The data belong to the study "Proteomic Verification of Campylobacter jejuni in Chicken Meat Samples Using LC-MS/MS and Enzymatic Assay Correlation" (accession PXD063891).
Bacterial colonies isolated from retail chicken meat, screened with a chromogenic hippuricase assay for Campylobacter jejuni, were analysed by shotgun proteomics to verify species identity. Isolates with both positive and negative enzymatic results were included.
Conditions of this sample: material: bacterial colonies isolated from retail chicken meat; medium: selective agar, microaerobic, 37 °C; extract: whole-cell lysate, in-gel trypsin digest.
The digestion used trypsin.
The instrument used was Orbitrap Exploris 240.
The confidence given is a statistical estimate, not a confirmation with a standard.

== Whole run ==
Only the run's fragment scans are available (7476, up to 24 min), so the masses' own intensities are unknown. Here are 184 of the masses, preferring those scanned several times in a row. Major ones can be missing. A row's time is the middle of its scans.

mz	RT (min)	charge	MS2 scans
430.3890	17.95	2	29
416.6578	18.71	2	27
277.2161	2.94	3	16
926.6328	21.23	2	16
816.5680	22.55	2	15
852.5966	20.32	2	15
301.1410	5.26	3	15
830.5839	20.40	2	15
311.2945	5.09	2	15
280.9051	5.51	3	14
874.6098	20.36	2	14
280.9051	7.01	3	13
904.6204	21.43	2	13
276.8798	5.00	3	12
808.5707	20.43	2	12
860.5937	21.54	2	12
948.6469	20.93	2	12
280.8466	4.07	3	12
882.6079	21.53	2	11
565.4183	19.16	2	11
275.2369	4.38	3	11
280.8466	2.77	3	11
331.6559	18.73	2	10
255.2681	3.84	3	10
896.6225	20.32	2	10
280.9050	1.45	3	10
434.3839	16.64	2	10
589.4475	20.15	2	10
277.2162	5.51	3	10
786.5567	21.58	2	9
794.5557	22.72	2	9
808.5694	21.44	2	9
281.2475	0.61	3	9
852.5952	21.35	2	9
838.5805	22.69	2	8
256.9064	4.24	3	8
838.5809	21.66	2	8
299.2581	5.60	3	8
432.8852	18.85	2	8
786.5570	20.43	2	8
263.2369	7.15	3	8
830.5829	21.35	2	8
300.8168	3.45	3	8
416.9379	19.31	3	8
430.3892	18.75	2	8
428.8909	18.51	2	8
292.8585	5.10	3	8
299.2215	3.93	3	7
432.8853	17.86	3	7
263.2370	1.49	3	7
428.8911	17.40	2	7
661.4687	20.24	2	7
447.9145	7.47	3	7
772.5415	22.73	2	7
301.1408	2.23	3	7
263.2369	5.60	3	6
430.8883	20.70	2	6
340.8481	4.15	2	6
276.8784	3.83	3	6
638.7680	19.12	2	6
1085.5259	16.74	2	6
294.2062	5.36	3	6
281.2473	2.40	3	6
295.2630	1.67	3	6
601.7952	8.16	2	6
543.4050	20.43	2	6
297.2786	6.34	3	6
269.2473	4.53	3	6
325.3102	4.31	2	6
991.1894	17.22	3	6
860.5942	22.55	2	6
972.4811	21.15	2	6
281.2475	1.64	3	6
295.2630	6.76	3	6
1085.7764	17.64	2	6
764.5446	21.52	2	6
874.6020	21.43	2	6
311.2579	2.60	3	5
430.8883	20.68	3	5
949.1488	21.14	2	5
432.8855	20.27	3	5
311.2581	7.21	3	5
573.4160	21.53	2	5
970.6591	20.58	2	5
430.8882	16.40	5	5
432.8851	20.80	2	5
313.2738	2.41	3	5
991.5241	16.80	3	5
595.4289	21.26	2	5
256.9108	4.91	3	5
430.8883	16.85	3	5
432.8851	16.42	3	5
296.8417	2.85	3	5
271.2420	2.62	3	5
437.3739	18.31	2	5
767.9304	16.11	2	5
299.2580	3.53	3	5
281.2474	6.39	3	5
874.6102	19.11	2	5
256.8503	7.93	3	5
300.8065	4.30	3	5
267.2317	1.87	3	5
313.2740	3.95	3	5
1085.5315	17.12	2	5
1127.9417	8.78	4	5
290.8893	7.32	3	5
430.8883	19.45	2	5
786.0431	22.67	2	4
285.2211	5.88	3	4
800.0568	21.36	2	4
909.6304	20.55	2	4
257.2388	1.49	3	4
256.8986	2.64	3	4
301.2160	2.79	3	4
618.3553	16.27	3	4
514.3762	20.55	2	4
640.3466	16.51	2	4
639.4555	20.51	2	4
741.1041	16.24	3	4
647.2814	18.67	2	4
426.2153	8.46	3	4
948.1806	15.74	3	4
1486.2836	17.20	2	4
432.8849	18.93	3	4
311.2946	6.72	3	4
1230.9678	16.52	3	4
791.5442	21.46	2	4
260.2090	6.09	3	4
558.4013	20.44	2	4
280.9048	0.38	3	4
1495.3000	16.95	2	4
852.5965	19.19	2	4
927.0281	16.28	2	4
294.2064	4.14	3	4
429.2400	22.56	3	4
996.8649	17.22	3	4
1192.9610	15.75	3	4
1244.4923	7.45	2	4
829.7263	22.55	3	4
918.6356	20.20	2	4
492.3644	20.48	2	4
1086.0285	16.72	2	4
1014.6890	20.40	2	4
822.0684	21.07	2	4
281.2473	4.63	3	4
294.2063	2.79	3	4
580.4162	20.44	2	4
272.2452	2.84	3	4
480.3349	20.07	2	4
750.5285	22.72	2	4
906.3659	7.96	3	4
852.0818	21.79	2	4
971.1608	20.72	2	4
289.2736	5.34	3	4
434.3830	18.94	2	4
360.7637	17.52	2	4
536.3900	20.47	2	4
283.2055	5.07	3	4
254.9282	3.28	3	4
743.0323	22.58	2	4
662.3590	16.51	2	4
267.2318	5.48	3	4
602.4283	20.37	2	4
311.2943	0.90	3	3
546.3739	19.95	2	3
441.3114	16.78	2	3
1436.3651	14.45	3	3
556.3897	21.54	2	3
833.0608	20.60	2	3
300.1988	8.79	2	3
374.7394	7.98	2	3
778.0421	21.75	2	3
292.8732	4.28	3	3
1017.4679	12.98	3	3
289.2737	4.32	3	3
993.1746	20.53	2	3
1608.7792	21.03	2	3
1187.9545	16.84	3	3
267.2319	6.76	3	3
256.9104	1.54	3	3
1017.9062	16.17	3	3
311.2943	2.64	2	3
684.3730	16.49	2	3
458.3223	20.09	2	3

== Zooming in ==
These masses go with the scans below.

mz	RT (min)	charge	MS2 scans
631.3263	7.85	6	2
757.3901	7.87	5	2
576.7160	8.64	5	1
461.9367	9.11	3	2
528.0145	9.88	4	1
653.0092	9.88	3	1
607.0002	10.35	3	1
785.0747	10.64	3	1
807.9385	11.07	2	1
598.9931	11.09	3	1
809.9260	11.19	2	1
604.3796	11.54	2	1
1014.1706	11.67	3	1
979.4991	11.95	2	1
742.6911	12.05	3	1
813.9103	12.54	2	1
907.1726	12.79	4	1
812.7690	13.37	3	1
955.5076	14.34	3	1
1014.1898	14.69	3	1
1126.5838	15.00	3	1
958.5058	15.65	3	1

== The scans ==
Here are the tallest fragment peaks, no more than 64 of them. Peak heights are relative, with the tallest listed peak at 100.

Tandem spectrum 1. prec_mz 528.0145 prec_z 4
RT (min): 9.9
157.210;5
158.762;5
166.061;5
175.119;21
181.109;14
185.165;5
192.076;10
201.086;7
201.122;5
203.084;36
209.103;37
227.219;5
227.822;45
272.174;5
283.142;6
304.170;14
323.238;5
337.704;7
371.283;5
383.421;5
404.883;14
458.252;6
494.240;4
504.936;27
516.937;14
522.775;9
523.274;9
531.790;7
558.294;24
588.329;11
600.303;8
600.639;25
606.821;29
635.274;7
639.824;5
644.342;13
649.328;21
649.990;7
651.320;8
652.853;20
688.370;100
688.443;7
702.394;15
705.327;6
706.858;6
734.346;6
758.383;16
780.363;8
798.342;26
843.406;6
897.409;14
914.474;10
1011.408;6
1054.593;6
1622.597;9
Assignments: {"175.119": "y1+", "283.142": "a2+", "404.883": "y10+++", "458.252": "y7++", "522.775": "y8++", "523.274": "y8++ isotope", "558.294": "y9++", "600.303": "y15+++", "606.821": "y10++", "649.328": "y16+++", "798.342": "b6+", "897.409": "b7+"}
Interpretation: YFSREDVPAELVENERR
Confidence: 0.99

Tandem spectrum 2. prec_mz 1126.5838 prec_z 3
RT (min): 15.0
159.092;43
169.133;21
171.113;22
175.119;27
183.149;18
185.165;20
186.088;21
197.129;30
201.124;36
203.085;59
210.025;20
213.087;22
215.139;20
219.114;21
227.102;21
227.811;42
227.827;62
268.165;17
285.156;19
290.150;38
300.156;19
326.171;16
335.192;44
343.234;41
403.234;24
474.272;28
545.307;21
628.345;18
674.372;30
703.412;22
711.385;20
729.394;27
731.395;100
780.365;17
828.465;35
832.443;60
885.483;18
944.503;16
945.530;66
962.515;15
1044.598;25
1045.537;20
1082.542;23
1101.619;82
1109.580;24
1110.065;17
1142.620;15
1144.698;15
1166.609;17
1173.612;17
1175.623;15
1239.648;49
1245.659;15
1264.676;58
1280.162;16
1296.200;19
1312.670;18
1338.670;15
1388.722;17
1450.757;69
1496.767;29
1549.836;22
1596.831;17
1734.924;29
Assignments: {"159.092": "y3-H2O++", "186.088": "int(GQ)", "197.129": "int(LT-H2O)", "201.124": "int(TV)", "215.139": "int(LT)", "219.114": "b2+", "227.102": "int(PE)", "285.156": "int(VGQ)", "290.150": "b3+", "335.192": "y3+", "403.234": "b4+", "474.272": "b5+", "545.307": "b6+", "628.345": "b7-H2O+", "674.372": "y6+", "729.394": "b8-H2O+", "731.395": "y7+", "828.465": "b9-H2O+", "832.443": "y8+", "885.483": "b10-H2O+", "945.530": "y9+", "1044.598": "y10+", "1101.619": "y11+", "1264.676": "y12+", "1450.757": "y13+", "1549.836": "y14+", "1734.924": "y16+"}
Interpretation: AFALAATTVGGPAWETVGQVWYGVLTGPEITSK
Confidence: 0.99

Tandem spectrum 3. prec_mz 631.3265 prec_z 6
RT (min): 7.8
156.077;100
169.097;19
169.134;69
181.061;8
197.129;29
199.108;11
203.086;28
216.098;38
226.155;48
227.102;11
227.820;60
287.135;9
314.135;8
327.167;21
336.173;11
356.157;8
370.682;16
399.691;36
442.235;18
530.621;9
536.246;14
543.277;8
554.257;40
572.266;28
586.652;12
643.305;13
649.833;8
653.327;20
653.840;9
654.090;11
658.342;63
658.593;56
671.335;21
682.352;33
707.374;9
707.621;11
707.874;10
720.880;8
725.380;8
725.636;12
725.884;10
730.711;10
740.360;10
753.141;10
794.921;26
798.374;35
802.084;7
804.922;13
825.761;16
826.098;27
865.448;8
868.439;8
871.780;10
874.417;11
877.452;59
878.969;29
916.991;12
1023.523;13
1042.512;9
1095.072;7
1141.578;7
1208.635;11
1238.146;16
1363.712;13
Assignments: {"156.077": "y1+", "287.135": "b3+", "314.135": "int(PES)", "356.157": "b4-H2O+", "399.691": "y8++", "442.235": "y4+", "543.277": "int(PESKT)", "554.257": "b6-H2O+", "572.266": "b6+", "653.327": "b7-H2O+", "671.335": "b7+", "682.352": "y14++", "740.360": "b8-H2O+", "794.921": "y16++", "798.374": "y8+", "802.084": "y24+++", "877.452": "y26+++", "878.969": "y18++", "1023.523": "y10+", "1095.072": "y22++"}
Interpretation: QGTSPTVSQAPVPESKTETTPAPKPATAPKPSGDSAKH
Confidence: 0.90

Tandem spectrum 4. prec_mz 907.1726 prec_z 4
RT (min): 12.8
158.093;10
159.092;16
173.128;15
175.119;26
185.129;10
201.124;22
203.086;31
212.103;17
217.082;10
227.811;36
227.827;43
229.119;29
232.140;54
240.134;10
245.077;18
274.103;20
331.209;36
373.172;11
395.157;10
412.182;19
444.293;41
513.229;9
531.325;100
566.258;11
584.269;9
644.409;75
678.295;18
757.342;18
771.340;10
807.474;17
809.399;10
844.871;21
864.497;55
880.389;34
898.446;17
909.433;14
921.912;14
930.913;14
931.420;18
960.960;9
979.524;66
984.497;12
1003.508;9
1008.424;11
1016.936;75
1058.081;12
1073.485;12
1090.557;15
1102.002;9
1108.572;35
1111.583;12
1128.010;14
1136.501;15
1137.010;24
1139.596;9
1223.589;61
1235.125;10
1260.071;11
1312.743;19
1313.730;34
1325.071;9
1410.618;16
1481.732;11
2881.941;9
Assignments: {"158.093": "y1-NH3+", "159.092": "imm. W", "173.128": "int(SL-CO)", "175.119": "y1+", "201.124": "int(SL)", "212.103": "b2+", "217.082": "int(DE-CO)", "229.119": "int(DL)", "232.140": "y2+", "245.077": "int(DE)", "274.103": "int(TGD)", "331.209": "y3+", "373.172": "int(EATA)", "395.157": "b4-NH3+", "412.182": "b4+", "444.293": "y4+", "513.229": "b5+", "531.325": "y5+", "566.258": "b6-H2O+", "584.269": "b6+", "644.409": "y6+", "678.295": "b12++", "771.340": "b13++", "807.474": "y7+", "844.871": "b14++", "864.497": "y8+", "880.389": "b15++", "921.912": "b16-H2O++", "930.913": "b16++", "931.420": "b16++ isotope", "960.960": "y19-NH3++", "979.524": "y9+", "1008.424": "b18-NH3++", "1016.936": "b18++", "1073.485": "b19++", "1090.557": "y10-H2O+", "1108.572": "y10+", "1136.501": "b21-H2O++", "1137.010": "b21-H2O++ isotope", "1223.589": "y11+"}
Interpretation: NPEATAKEFHDDWFATGDLGSLDEDGYLSIVGR
Confidence: 0.99

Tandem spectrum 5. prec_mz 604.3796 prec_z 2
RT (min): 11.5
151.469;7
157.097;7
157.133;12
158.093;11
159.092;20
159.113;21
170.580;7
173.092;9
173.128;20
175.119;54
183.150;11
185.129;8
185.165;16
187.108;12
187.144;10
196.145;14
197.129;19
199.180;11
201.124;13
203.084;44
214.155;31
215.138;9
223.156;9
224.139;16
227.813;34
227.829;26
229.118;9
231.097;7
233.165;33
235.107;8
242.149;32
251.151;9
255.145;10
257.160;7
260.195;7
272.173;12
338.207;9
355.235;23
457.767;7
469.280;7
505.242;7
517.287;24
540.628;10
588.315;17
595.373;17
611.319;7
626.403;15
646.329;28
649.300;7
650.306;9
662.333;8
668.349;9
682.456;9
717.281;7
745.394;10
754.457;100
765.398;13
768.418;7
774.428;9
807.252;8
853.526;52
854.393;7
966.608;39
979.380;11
Assignments: {"158.093": "y1-NH3+", "175.119": "y1+", "214.155": "a2+", "224.139": "b2-H2O+", "242.149": "b2+", "255.145": "y2-NH3+", "272.173": "y2+", "338.207": "b3-NH3+", "355.235": "b3+", "595.373": "precursor-H2O++", "626.403": "y6+", "754.457": "y8+", "853.526": "y9+", "966.608": "y10+"}
Interpretation: QLLVGAGAIIPR
Confidence: 0.99

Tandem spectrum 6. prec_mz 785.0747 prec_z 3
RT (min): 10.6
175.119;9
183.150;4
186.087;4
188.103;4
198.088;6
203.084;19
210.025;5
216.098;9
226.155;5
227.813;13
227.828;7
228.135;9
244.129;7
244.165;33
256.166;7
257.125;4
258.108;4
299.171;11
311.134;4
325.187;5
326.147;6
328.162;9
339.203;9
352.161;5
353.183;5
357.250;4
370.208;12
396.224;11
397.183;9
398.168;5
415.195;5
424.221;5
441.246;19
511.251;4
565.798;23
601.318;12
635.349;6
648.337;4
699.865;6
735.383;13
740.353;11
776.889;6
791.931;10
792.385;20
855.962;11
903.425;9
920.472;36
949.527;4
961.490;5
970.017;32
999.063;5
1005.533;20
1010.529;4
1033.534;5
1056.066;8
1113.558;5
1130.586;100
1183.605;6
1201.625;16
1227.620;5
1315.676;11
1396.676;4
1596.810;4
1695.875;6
Assignments: {"226.155": "y2-H2O+", "244.165": "y2+", "299.171": "int(NLA)", "325.187": "int(NLP)", "326.147": "b4-H2O+", "357.250": "y3+", "396.224": "int(ANLP)", "397.183": "b5-H2O+", "398.168": "b5-NH3+", "415.195": "b5+", "635.349": "y12++", "699.865": "y13++", "735.383": "y14++", "791.931": "y15++", "855.962": "y16++", "920.472": "y17++", "961.490": "y18-NH3++", "970.017": "y18++", "1005.533": "y19++", "1056.066": "y20++"}
Interpretation: GANTAVEQIAEARESGNLANLPK
Confidence: 0.99

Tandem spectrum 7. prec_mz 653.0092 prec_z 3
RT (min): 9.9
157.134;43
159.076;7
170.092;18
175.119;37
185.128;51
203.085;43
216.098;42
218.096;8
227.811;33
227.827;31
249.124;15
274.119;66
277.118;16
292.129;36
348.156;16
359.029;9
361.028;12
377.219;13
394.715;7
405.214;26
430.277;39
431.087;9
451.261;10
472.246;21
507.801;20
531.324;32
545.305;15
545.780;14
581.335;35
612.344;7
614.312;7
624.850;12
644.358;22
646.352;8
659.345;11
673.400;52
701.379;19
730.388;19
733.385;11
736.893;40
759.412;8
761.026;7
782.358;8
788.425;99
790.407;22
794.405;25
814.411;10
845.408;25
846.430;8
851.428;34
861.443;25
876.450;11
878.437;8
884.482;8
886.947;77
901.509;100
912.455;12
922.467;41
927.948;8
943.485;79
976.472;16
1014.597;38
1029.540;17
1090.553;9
Assignments: {"157.134": "a2+", "175.119": "y1+", "185.128": "b2+", "216.098": "int(AGS)", "531.324": "y5+", "646.352": "y6+", "701.379": "y14++", "733.385": "y7+", "736.893": "y15++", "790.407": "y8+", "794.405": "y16++", "851.428": "y17++", "861.443": "y9+", "878.437": "y18-NH3++", "886.947": "y18++", "922.467": "y19++", "976.472": "y10+"}
Interpretation: LAANDAGRIVDAGSDAVVSR
Confidence: 0.99

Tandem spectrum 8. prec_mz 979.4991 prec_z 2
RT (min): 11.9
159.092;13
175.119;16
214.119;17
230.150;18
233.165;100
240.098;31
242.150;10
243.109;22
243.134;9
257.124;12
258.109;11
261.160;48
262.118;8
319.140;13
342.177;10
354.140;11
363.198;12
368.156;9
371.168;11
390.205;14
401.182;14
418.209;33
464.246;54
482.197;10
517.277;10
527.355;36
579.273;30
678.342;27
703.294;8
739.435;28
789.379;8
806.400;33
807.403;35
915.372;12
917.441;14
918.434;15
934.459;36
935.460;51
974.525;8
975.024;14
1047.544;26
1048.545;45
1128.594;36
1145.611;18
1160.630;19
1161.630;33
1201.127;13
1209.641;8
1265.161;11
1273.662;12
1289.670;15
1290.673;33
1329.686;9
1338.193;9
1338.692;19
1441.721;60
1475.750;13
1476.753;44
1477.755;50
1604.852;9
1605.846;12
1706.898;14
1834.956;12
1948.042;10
Assignments: {"214.119": "b2+", "401.182": "b4-NH3+", "418.209": "b4+", "517.277": "b5+", "527.355": "y5+", "739.435": "y7+", "1128.594": "y10+", "1441.721": "y13+"}
Interpretation: VNFGVPSEPYEPDPLAVK
Confidence: 0.90
Likely also present: FLEQQNQVLQTKWELLQQVDTSTR/3 at m/z 978.18, with y1+ 175.119, b2+ 261.160, y3+ 363.198, b3+ 390.205, y4+ 464.246, y5+ 579.273, y6+ 678.342, y7+ 806.400, y8+ 934.459, y9+ 1047.544, y10+ 1160.630, y11+ 1289.670, b11+ 1329.686, y12+ 1475.750

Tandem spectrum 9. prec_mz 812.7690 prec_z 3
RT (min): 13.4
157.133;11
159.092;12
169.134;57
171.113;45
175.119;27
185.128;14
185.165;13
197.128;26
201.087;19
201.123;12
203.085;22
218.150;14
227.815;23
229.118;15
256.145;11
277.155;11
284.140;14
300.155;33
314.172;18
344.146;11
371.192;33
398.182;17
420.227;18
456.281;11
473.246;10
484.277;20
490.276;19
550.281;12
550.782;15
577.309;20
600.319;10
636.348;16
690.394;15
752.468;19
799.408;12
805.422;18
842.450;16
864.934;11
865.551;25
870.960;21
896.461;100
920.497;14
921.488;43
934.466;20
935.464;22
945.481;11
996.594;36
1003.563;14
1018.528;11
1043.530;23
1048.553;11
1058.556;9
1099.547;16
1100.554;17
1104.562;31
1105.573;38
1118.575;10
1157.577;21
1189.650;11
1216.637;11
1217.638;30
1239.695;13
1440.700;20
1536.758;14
Assignments: {"159.092": "imm. W", "175.119": "y1+", "398.182": "int(PWN)", "636.348": "y5+", "752.468": "b8+", "799.408": "y6+", "865.551": "b9+", "896.461": "y7+", "996.594": "b10+", "1043.530": "y8+", "1157.577": "y9+", "1440.700": "y11+"}
Interpretation: KPVGSLLGIMPWNFPYYQVAR
Confidence: 0.90

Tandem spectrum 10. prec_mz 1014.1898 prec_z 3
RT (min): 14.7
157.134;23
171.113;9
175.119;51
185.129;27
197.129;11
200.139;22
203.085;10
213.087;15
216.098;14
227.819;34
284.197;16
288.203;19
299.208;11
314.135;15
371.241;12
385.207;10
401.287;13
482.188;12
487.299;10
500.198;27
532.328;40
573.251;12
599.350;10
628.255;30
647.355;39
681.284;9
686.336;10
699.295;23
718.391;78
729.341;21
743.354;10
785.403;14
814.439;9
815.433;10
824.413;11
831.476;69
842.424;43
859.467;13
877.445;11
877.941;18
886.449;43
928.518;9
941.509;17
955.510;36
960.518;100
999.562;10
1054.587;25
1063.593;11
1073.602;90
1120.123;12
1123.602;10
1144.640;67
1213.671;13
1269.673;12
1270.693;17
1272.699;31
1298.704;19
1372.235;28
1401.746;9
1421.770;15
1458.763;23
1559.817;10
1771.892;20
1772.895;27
Assignments: {"157.134": "int(AL-CO)", "171.113": "b2+", "175.119": "y1+", "185.129": "int(AL)", "213.087": "int(PD)", "216.098": "int(SQ)", "288.203": "y2+", "314.135": "int(PDT)", "385.207": "b4+", "401.287": "y3+", "500.198": "int(PDTGE)", "532.328": "y4+", "628.255": "int(PDTGEQ)", "647.355": "y5+", "718.391": "y6+", "729.341": "b7+", "824.413": "b8-H2O+", "831.476": "y7+", "842.424": "b8+", "877.445": "y16-H2O++", "877.941": "y16-NH3++", "886.449": "y16++", "955.510": "b9+", "960.518": "y8+", "1054.587": "b10+", "1073.602": "y9+", "1123.602": "b11-H2O+", "1144.640": "y10+", "1269.673": "b12+", "1272.699": "y11+", "1401.746": "y12+", "1458.763": "y13+", "1559.817": "y14+", "1771.892": "y16+", "1772.895": "y16+ isotope"}
Interpretation: LGVDTDQLLVSQPDTGEQALEIADMLIR
Confidence: 0.99

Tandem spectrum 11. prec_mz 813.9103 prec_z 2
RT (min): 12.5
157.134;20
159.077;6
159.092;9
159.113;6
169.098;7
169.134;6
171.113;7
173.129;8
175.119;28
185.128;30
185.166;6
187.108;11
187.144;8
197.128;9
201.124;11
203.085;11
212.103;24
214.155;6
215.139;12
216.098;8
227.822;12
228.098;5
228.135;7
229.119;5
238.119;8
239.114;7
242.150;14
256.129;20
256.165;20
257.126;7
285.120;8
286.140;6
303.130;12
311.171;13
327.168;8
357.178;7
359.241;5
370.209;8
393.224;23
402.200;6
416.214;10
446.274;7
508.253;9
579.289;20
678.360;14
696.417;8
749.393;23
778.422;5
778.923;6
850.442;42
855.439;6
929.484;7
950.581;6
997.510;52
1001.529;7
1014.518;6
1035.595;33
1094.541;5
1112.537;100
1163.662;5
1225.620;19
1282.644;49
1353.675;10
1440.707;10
Assignments: {"159.077": "int(SA)", "159.113": "a2+", "169.098": "b2-H2O+", "171.113": "int(GI)", "175.119": "y1+", "187.108": "b2+", "201.124": "int(ID-CO)", "216.098": "int(SAG)", "229.119": "int(ID)", "242.150": "int(AGI)", "256.129": "b3-H2O+", "286.140": "int(GID)", "303.130": "int(SSAG)", "327.168": "b4-H2O+", "357.178": "int(AGID)", "393.224": "y3+", "402.200": "b5+", "508.253": "y4+", "579.289": "y5+", "678.360": "y6+", "749.393": "y7+", "850.442": "y8+", "997.510": "y9+", "1112.537": "y10+", "1225.620": "y11+", "1282.644": "y12+", "1353.675": "y13+", "1440.707": "y14+"}
Interpretation: VSSAGIDFTAVADFAR
Confidence: 0.99

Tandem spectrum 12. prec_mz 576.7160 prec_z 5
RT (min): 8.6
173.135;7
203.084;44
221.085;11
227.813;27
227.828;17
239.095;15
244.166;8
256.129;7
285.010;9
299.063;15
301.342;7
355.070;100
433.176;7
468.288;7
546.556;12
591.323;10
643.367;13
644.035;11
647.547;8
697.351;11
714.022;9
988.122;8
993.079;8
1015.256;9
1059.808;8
Assignments: none
Interpretation: unknown

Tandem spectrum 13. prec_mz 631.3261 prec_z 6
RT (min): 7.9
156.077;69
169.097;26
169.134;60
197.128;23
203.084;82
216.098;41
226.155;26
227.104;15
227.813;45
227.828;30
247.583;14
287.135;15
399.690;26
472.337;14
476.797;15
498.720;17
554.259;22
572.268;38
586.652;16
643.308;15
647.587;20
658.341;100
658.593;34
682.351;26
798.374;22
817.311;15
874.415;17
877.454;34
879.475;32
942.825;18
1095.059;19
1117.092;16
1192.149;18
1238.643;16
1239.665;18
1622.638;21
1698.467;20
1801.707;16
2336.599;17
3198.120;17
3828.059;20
The same precursor as scan 3 and at about the same time. Shared peaks include that scan's b3+, b6+, y1+, y8+, y8++, y14++, y22++ and y26+++.
Assignments: {"156.077": "y1+", "287.135": "b3+", "399.690": "y8++", "554.259": "b6-H2O+", "572.268": "b6+", "682.351": "y14++", "798.374": "y8+", "877.454": "y26+++", "942.825": "y28+++", "1095.059": "y22++"}
Interpretation: QGTSPTVSQAPVPESKTETTPAPKPATAPKPSGDSAKH
Confidence: 0.60

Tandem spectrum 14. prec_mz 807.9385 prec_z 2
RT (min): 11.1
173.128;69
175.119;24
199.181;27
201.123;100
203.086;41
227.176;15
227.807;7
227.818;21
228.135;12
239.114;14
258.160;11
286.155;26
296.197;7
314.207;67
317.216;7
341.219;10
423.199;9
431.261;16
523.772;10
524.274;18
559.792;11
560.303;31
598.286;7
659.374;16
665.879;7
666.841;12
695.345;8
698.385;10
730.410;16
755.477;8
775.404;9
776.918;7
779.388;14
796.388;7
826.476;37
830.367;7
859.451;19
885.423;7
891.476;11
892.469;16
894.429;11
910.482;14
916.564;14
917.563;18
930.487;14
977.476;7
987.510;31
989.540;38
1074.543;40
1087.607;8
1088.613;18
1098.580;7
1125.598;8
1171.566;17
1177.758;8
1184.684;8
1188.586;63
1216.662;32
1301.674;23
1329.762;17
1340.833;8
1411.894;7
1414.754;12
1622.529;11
Assignments: {"173.128": "a2+", "199.181": "int(LL-CO)", "201.123": "b2+", "227.176": "int(LL)", "228.135": "int(LN)", "296.197": "b3-H2O+", "314.207": "b3+", "317.216": "y3+", "341.219": "int(LLN)", "431.261": "y4+", "560.303": "y5+", "659.374": "y6+", "730.410": "y7+", "859.451": "y8+", "930.487": "y9+", "987.510": "y10+", "1074.543": "y11+", "1171.566": "y12-NH3+", "1188.586": "y12+", "1301.674": "y13+", "1414.754": "y14+"}
Interpretation: TVLLNSGAEAVENAVK
Confidence: 0.99

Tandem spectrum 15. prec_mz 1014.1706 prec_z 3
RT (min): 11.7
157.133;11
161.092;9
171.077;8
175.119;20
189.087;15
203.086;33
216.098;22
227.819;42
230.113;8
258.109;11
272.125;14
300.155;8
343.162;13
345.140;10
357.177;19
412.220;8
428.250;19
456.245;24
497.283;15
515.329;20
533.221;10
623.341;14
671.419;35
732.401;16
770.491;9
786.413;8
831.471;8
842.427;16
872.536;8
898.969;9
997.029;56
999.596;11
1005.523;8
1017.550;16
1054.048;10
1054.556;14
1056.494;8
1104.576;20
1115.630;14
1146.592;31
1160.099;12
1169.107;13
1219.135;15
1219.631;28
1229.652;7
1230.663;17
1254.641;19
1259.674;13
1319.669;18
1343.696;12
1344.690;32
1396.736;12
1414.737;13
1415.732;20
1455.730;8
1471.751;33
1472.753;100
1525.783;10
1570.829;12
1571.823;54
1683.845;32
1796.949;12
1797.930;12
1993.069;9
Assignments: {"161.092": "a2+", "171.077": "b2-H2O+", "175.119": "y1+", "189.087": "b2+", "258.109": "b3-H2O+", "345.140": "int(SQE)", "412.220": "int(TNPV)", "533.221": "b5+", "732.401": "y6+", "831.471": "y7+", "842.427": "y14++", "898.969": "y15++", "997.029": "y17++", "1017.550": "y8+", "1054.048": "y18++", "1054.556": "y18++ isotope", "1104.576": "y19++", "1146.592": "y9+", "1160.099": "y20-NH3++", "1219.135": "y21++", "1219.631": "y21++ isotope", "1254.641": "y22++", "1259.674": "y10+", "1396.736": "y11+", "1525.783": "y12+", "1683.845": "y14+", "1993.069": "y17+"}
Interpretation: STSQEATQTNPVIGTEHIEWVQQLTSR
Confidence: 0.99

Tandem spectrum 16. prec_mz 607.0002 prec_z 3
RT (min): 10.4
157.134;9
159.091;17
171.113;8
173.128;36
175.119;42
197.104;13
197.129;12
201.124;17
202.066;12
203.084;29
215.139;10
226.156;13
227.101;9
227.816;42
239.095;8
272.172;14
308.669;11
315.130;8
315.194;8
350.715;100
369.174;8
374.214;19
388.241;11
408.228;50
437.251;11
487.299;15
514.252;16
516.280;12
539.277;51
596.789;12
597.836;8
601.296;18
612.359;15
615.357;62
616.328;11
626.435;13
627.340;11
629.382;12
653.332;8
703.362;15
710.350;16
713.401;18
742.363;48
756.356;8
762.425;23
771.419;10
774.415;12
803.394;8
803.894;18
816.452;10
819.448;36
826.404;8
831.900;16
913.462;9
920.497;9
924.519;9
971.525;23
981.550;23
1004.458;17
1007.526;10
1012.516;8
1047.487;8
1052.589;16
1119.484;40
Assignments: {"175.119": "y1+", "374.214": "y3+", "487.299": "y4+", "615.357": "y6+", "713.401": "b7+", "762.425": "y7+", "819.448": "y8+", "920.497": "y9+", "1007.526": "y10+"}
Interpretation: APKPVYGVSTGFGALAQR
Confidence: 0.99

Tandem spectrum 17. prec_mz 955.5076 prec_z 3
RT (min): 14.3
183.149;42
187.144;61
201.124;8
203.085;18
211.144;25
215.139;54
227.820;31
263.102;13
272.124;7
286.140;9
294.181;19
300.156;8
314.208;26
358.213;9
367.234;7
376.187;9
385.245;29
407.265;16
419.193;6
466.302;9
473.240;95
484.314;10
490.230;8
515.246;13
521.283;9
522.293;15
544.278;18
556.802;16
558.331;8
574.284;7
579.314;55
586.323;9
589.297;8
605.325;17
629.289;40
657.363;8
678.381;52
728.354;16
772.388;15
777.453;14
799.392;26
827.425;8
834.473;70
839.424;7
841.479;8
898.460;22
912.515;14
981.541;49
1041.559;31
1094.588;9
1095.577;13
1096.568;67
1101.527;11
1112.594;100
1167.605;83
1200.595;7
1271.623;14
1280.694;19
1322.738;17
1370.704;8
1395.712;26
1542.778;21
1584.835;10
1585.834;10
Assignments: {"183.149": "int(PI-CO)", "187.144": "a2+", "211.144": "int(PI)", "215.139": "b2+", "263.102": "int(FD)", "272.124": "int(AEA)", "286.140": "int(GDL)", "294.181": "y2+", "300.156": "int(DIA)", "314.208": "b3+", "358.213": "int(PIF)", "367.234": "b4-H2O+", "376.187": "int(IFD)", "385.245": "b4+", "407.265": "y3+", "419.193": "int(DFGV)", "466.302": "b5-H2O+", "473.240": "int(PIFD)", "484.314": "b5+", "521.283": "b10++", "522.293": "y4+", "556.802": "b11++", "579.314": "y5+", "586.323": "int(PIFDI)", "605.325": "b12++", "657.363": "int(PIFDIA)", "678.381": "y6+", "777.453": "y7+", "834.473": "y8+", "841.479": "b8+", "912.515": "b9+", "981.541": "y9+", "1041.559": "b10+", "1094.588": "b11-H2O+", "1095.577": "b11-NH3+", "1096.568": "y10+", "1112.594": "b11+", "1167.605": "y11+", "1280.694": "y12+", "1322.738": "b13+", "1395.712": "y13+", "1542.778": "y14+", "1584.835": "b15+", "1585.834": "b15+ isotope"}
Interpretation: TIVAVNKDAEAPIFDIADFGVVGDLFK
Confidence: 0.99

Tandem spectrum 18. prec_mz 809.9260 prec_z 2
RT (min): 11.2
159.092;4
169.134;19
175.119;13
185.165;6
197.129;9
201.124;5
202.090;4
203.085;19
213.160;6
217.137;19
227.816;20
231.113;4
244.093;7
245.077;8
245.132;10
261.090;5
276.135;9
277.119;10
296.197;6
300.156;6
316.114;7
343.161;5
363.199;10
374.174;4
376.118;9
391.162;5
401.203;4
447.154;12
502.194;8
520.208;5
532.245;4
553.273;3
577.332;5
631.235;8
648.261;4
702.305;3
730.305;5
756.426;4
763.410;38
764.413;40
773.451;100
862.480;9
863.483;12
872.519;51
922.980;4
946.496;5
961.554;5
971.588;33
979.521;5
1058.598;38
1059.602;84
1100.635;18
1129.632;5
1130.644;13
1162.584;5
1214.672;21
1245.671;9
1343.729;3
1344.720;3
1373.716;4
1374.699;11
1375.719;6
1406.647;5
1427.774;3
Assignments: {"175.119": "y1+", "276.135": "b3+", "296.197": "int(VVP)", "343.161": "int(NEV)", "363.199": "y3+", "391.162": "int(FEN)", "502.194": "b5-NH3+", "577.332": "y5+", "631.235": "b6-NH3+", "648.261": "b6+", "730.305": "b7-NH3+", "756.426": "y7-NH3+", "773.451": "y7+", "872.519": "y8+", "971.588": "y9+", "1100.635": "y10+", "1214.672": "y11+", "1343.729": "y12+"}
Interpretation: GAFENEVVPVTISTR
Confidence: 0.99

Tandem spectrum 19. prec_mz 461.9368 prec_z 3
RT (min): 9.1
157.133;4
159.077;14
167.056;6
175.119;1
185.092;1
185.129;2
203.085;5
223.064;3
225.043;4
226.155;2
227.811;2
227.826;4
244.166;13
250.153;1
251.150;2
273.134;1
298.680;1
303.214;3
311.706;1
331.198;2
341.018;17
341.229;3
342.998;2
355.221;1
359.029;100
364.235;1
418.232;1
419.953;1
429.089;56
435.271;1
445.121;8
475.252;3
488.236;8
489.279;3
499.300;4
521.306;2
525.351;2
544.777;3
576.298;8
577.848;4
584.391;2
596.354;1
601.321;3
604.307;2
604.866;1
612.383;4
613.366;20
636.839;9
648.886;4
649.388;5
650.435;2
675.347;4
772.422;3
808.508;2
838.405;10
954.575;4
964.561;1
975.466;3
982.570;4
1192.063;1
Assignments: {"159.077": "b2+", "226.155": "y2-H2O+", "244.166": "y2+", "250.153": "b5++", "331.198": "y3+", "341.229": "int(AIR)", "355.221": "b7++", "418.232": "y4+", "475.252": "y5+", "499.300": "b5+", "521.306": "y10++", "576.298": "y6+", "577.848": "y11++", "584.391": "a6+", "612.383": "b6+", "613.366": "y12++", "648.886": "y13++", "649.388": "y13++ isotope", "772.422": "y8+", "808.508": "b8+"}
Interpretation: SAAIRIPVTGSSPK
Confidence: 0.99
Likely also present: IALLHYADGEKR/3 at m/z 462.59, with y1+ 175.119, b2+ 185.129, y2+ 303.214, y4+ 489.279, y5+ 604.307, y6+ 675.347, y7+ 838.405, y8+ 975.466

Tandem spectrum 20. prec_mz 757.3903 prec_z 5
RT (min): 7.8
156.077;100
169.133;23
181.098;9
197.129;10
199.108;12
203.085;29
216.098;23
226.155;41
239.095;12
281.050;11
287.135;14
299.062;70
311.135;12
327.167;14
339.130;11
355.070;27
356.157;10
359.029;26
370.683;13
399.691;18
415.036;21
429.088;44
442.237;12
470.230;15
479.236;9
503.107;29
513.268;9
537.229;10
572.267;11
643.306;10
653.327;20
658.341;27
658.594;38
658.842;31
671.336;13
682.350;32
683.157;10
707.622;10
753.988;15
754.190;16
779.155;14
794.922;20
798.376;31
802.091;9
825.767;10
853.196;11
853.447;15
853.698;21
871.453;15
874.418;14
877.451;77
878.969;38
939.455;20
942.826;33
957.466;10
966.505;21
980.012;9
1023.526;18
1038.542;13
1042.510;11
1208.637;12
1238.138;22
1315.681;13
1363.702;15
Same neutral mass as scan 3, in a different charge state and at about the same time. The peaks in common include that scan's y8+, y8++, y10+, y14++, y16++, y18++, y24+++ and y26+++.
Assignments: {"156.077": "y1+", "169.133": "int(PV-CO)", "181.098": "int(PT-H2O)", "197.129": "int(PV)", "199.108": "int(PT)", "216.098": "int(SQ)", "226.155": "int(PK)", "287.135": "b3+", "356.157": "b4-H2O+", "399.691": "y8++", "442.237": "y4+", "513.268": "int(PTVSQ)", "572.267": "b6+", "653.327": "b7-H2O+", "671.336": "b7+", "682.350": "y14++", "753.988": "precursor-NH3^5", "754.190": "precursor-NH3^5 isotope", "794.922": "y16++", "798.376": "y8+", "802.091": "y24+++", "877.451": "y26+++", "878.969": "y18++", "939.455": "b10-H2O+", "942.826": "y28+++", "957.466": "b10+", "966.505": "y29+++", "980.012": "y20++", "1023.526": "y10+", "1315.681": "y26++", "1363.702": "y14+"}
Interpretation: QGTSPTVSQAPVPESKTETTPAPKPATAPKPSGDSAKH
Confidence: 0.90

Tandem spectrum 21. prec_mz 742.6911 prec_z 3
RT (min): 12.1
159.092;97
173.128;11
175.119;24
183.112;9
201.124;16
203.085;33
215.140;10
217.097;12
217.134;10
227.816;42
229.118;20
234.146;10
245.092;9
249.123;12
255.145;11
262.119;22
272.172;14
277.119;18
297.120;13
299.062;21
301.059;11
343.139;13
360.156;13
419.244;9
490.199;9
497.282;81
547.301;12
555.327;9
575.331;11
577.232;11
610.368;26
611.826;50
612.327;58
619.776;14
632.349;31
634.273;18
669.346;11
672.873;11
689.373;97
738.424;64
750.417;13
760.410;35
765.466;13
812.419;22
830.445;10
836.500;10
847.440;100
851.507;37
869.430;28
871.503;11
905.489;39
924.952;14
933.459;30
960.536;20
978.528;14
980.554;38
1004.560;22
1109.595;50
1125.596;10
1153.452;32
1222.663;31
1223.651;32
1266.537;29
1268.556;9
Assignments: {"159.092": "imm. W", "175.119": "y1+", "255.145": "y2-NH3+", "272.172": "y2+", "343.139": "b3-H2O+", "419.244": "y3+", "575.331": "y5+", "577.232": "b9++", "632.349": "y6+", "672.873": "y13++", "689.373": "y7+", "760.410": "y8+", "847.440": "y9+", "869.430": "y16++", "924.952": "y17-NH3++", "933.459": "y17++", "960.536": "y10+", "1153.452": "b9+", "1266.537": "b10+"}
Interpretation: SSWQDYDRDLISAGGGVFPR
Confidence: 0.99

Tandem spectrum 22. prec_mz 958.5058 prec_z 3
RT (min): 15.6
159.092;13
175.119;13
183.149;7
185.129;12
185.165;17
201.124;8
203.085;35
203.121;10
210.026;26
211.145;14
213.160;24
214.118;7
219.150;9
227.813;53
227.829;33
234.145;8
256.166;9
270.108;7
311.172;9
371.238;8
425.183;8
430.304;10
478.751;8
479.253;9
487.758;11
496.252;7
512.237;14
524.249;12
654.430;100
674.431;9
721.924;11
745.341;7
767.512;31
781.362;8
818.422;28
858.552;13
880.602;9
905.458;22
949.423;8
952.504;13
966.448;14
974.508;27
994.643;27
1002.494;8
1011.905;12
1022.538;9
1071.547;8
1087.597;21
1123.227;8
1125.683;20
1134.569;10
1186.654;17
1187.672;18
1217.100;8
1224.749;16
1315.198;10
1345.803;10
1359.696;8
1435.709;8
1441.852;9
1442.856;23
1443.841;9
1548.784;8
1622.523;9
Assignments: {"159.092": "imm. W", "175.119": "y1+", "425.183": "b3+", "496.252": "a4+", "512.237": "int(PDLAD)", "524.249": "b4+", "654.430": "y6+", "767.512": "y7+", "880.602": "y8+", "949.423": "b9-NH3+", "952.504": "precursor-H2O+++", "966.448": "b9+", "994.643": "y9+", "1125.683": "y10+", "1224.749": "y11+"}
Interpretation: YFNVAGAGWPDLADTAVMNLIPIVLGR
Confidence: 0.90

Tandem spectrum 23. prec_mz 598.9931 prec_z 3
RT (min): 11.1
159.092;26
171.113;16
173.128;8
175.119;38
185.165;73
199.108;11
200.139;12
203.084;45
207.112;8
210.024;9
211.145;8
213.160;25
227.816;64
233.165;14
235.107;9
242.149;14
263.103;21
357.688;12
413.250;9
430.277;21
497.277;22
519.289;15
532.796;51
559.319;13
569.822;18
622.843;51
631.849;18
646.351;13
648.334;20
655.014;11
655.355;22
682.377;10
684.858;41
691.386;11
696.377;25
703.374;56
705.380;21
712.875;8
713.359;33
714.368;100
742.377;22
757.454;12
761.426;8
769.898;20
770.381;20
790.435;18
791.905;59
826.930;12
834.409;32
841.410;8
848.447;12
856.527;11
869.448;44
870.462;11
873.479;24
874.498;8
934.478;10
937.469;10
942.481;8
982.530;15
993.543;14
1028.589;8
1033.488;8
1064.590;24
Assignments: {"159.092": "imm. W", "175.119": "y1+", "185.165": "a2+", "213.160": "b2+", "357.688": "y5++", "532.796": "b10-NH3++", "684.858": "y11++", "714.368": "y5+", "742.377": "y12++", "791.905": "y13++", "848.447": "y14++", "942.481": "y7+"}
Interpretation: VLVDGRNVLDPQQWR
Confidence: 0.99

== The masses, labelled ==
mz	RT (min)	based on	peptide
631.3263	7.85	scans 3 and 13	QGTSPTVSQAPVPESKTETTPAPKPATAPKPSGDSAKH
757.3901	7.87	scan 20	QGTSPTVSQAPVPESKTETTPAPKPATAPKPSGDSAKH
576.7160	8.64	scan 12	unassigned
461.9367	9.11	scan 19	SAAIRIPVTGSSPK
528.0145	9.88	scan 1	YFSREDVPAELVENERR
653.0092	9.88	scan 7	LAANDAGRIVDAGSDAVVSR
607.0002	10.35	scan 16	APKPVYGVSTGFGALAQR
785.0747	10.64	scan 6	GANTAVEQIAEARESGNLANLPK
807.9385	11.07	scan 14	TVLLNSGAEAVENAVK
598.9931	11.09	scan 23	VLVDGRNVLDPQQWR
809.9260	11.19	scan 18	GAFENEVVPVTISTR
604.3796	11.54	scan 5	QLLVGAGAIIPR
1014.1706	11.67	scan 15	STSQEATQTNPVIGTEHIEWVQQLTSR
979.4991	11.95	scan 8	VNFGVPSEPYEPDPLAVK
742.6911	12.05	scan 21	SSWQDYDRDLISAGGGVFPR
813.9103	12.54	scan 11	VSSAGIDFTAVADFAR
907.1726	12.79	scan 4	NPEATAKEFHDDWFATGDLGSLDEDGYLSIVGR
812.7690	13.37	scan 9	KPVGSLLGIMPWNFPYYQVAR
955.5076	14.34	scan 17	TIVAVNKDAEAPIFDIADFGVVGDLFK
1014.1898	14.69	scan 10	LGVDTDQLLVSQPDTGEQALEIADMLIR
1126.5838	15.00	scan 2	AFALAATTVGGPAWETVGQVWYGVLTGPEITSK
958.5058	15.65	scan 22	YFNVAGAGWPDLADTAVMNLIPIVLGR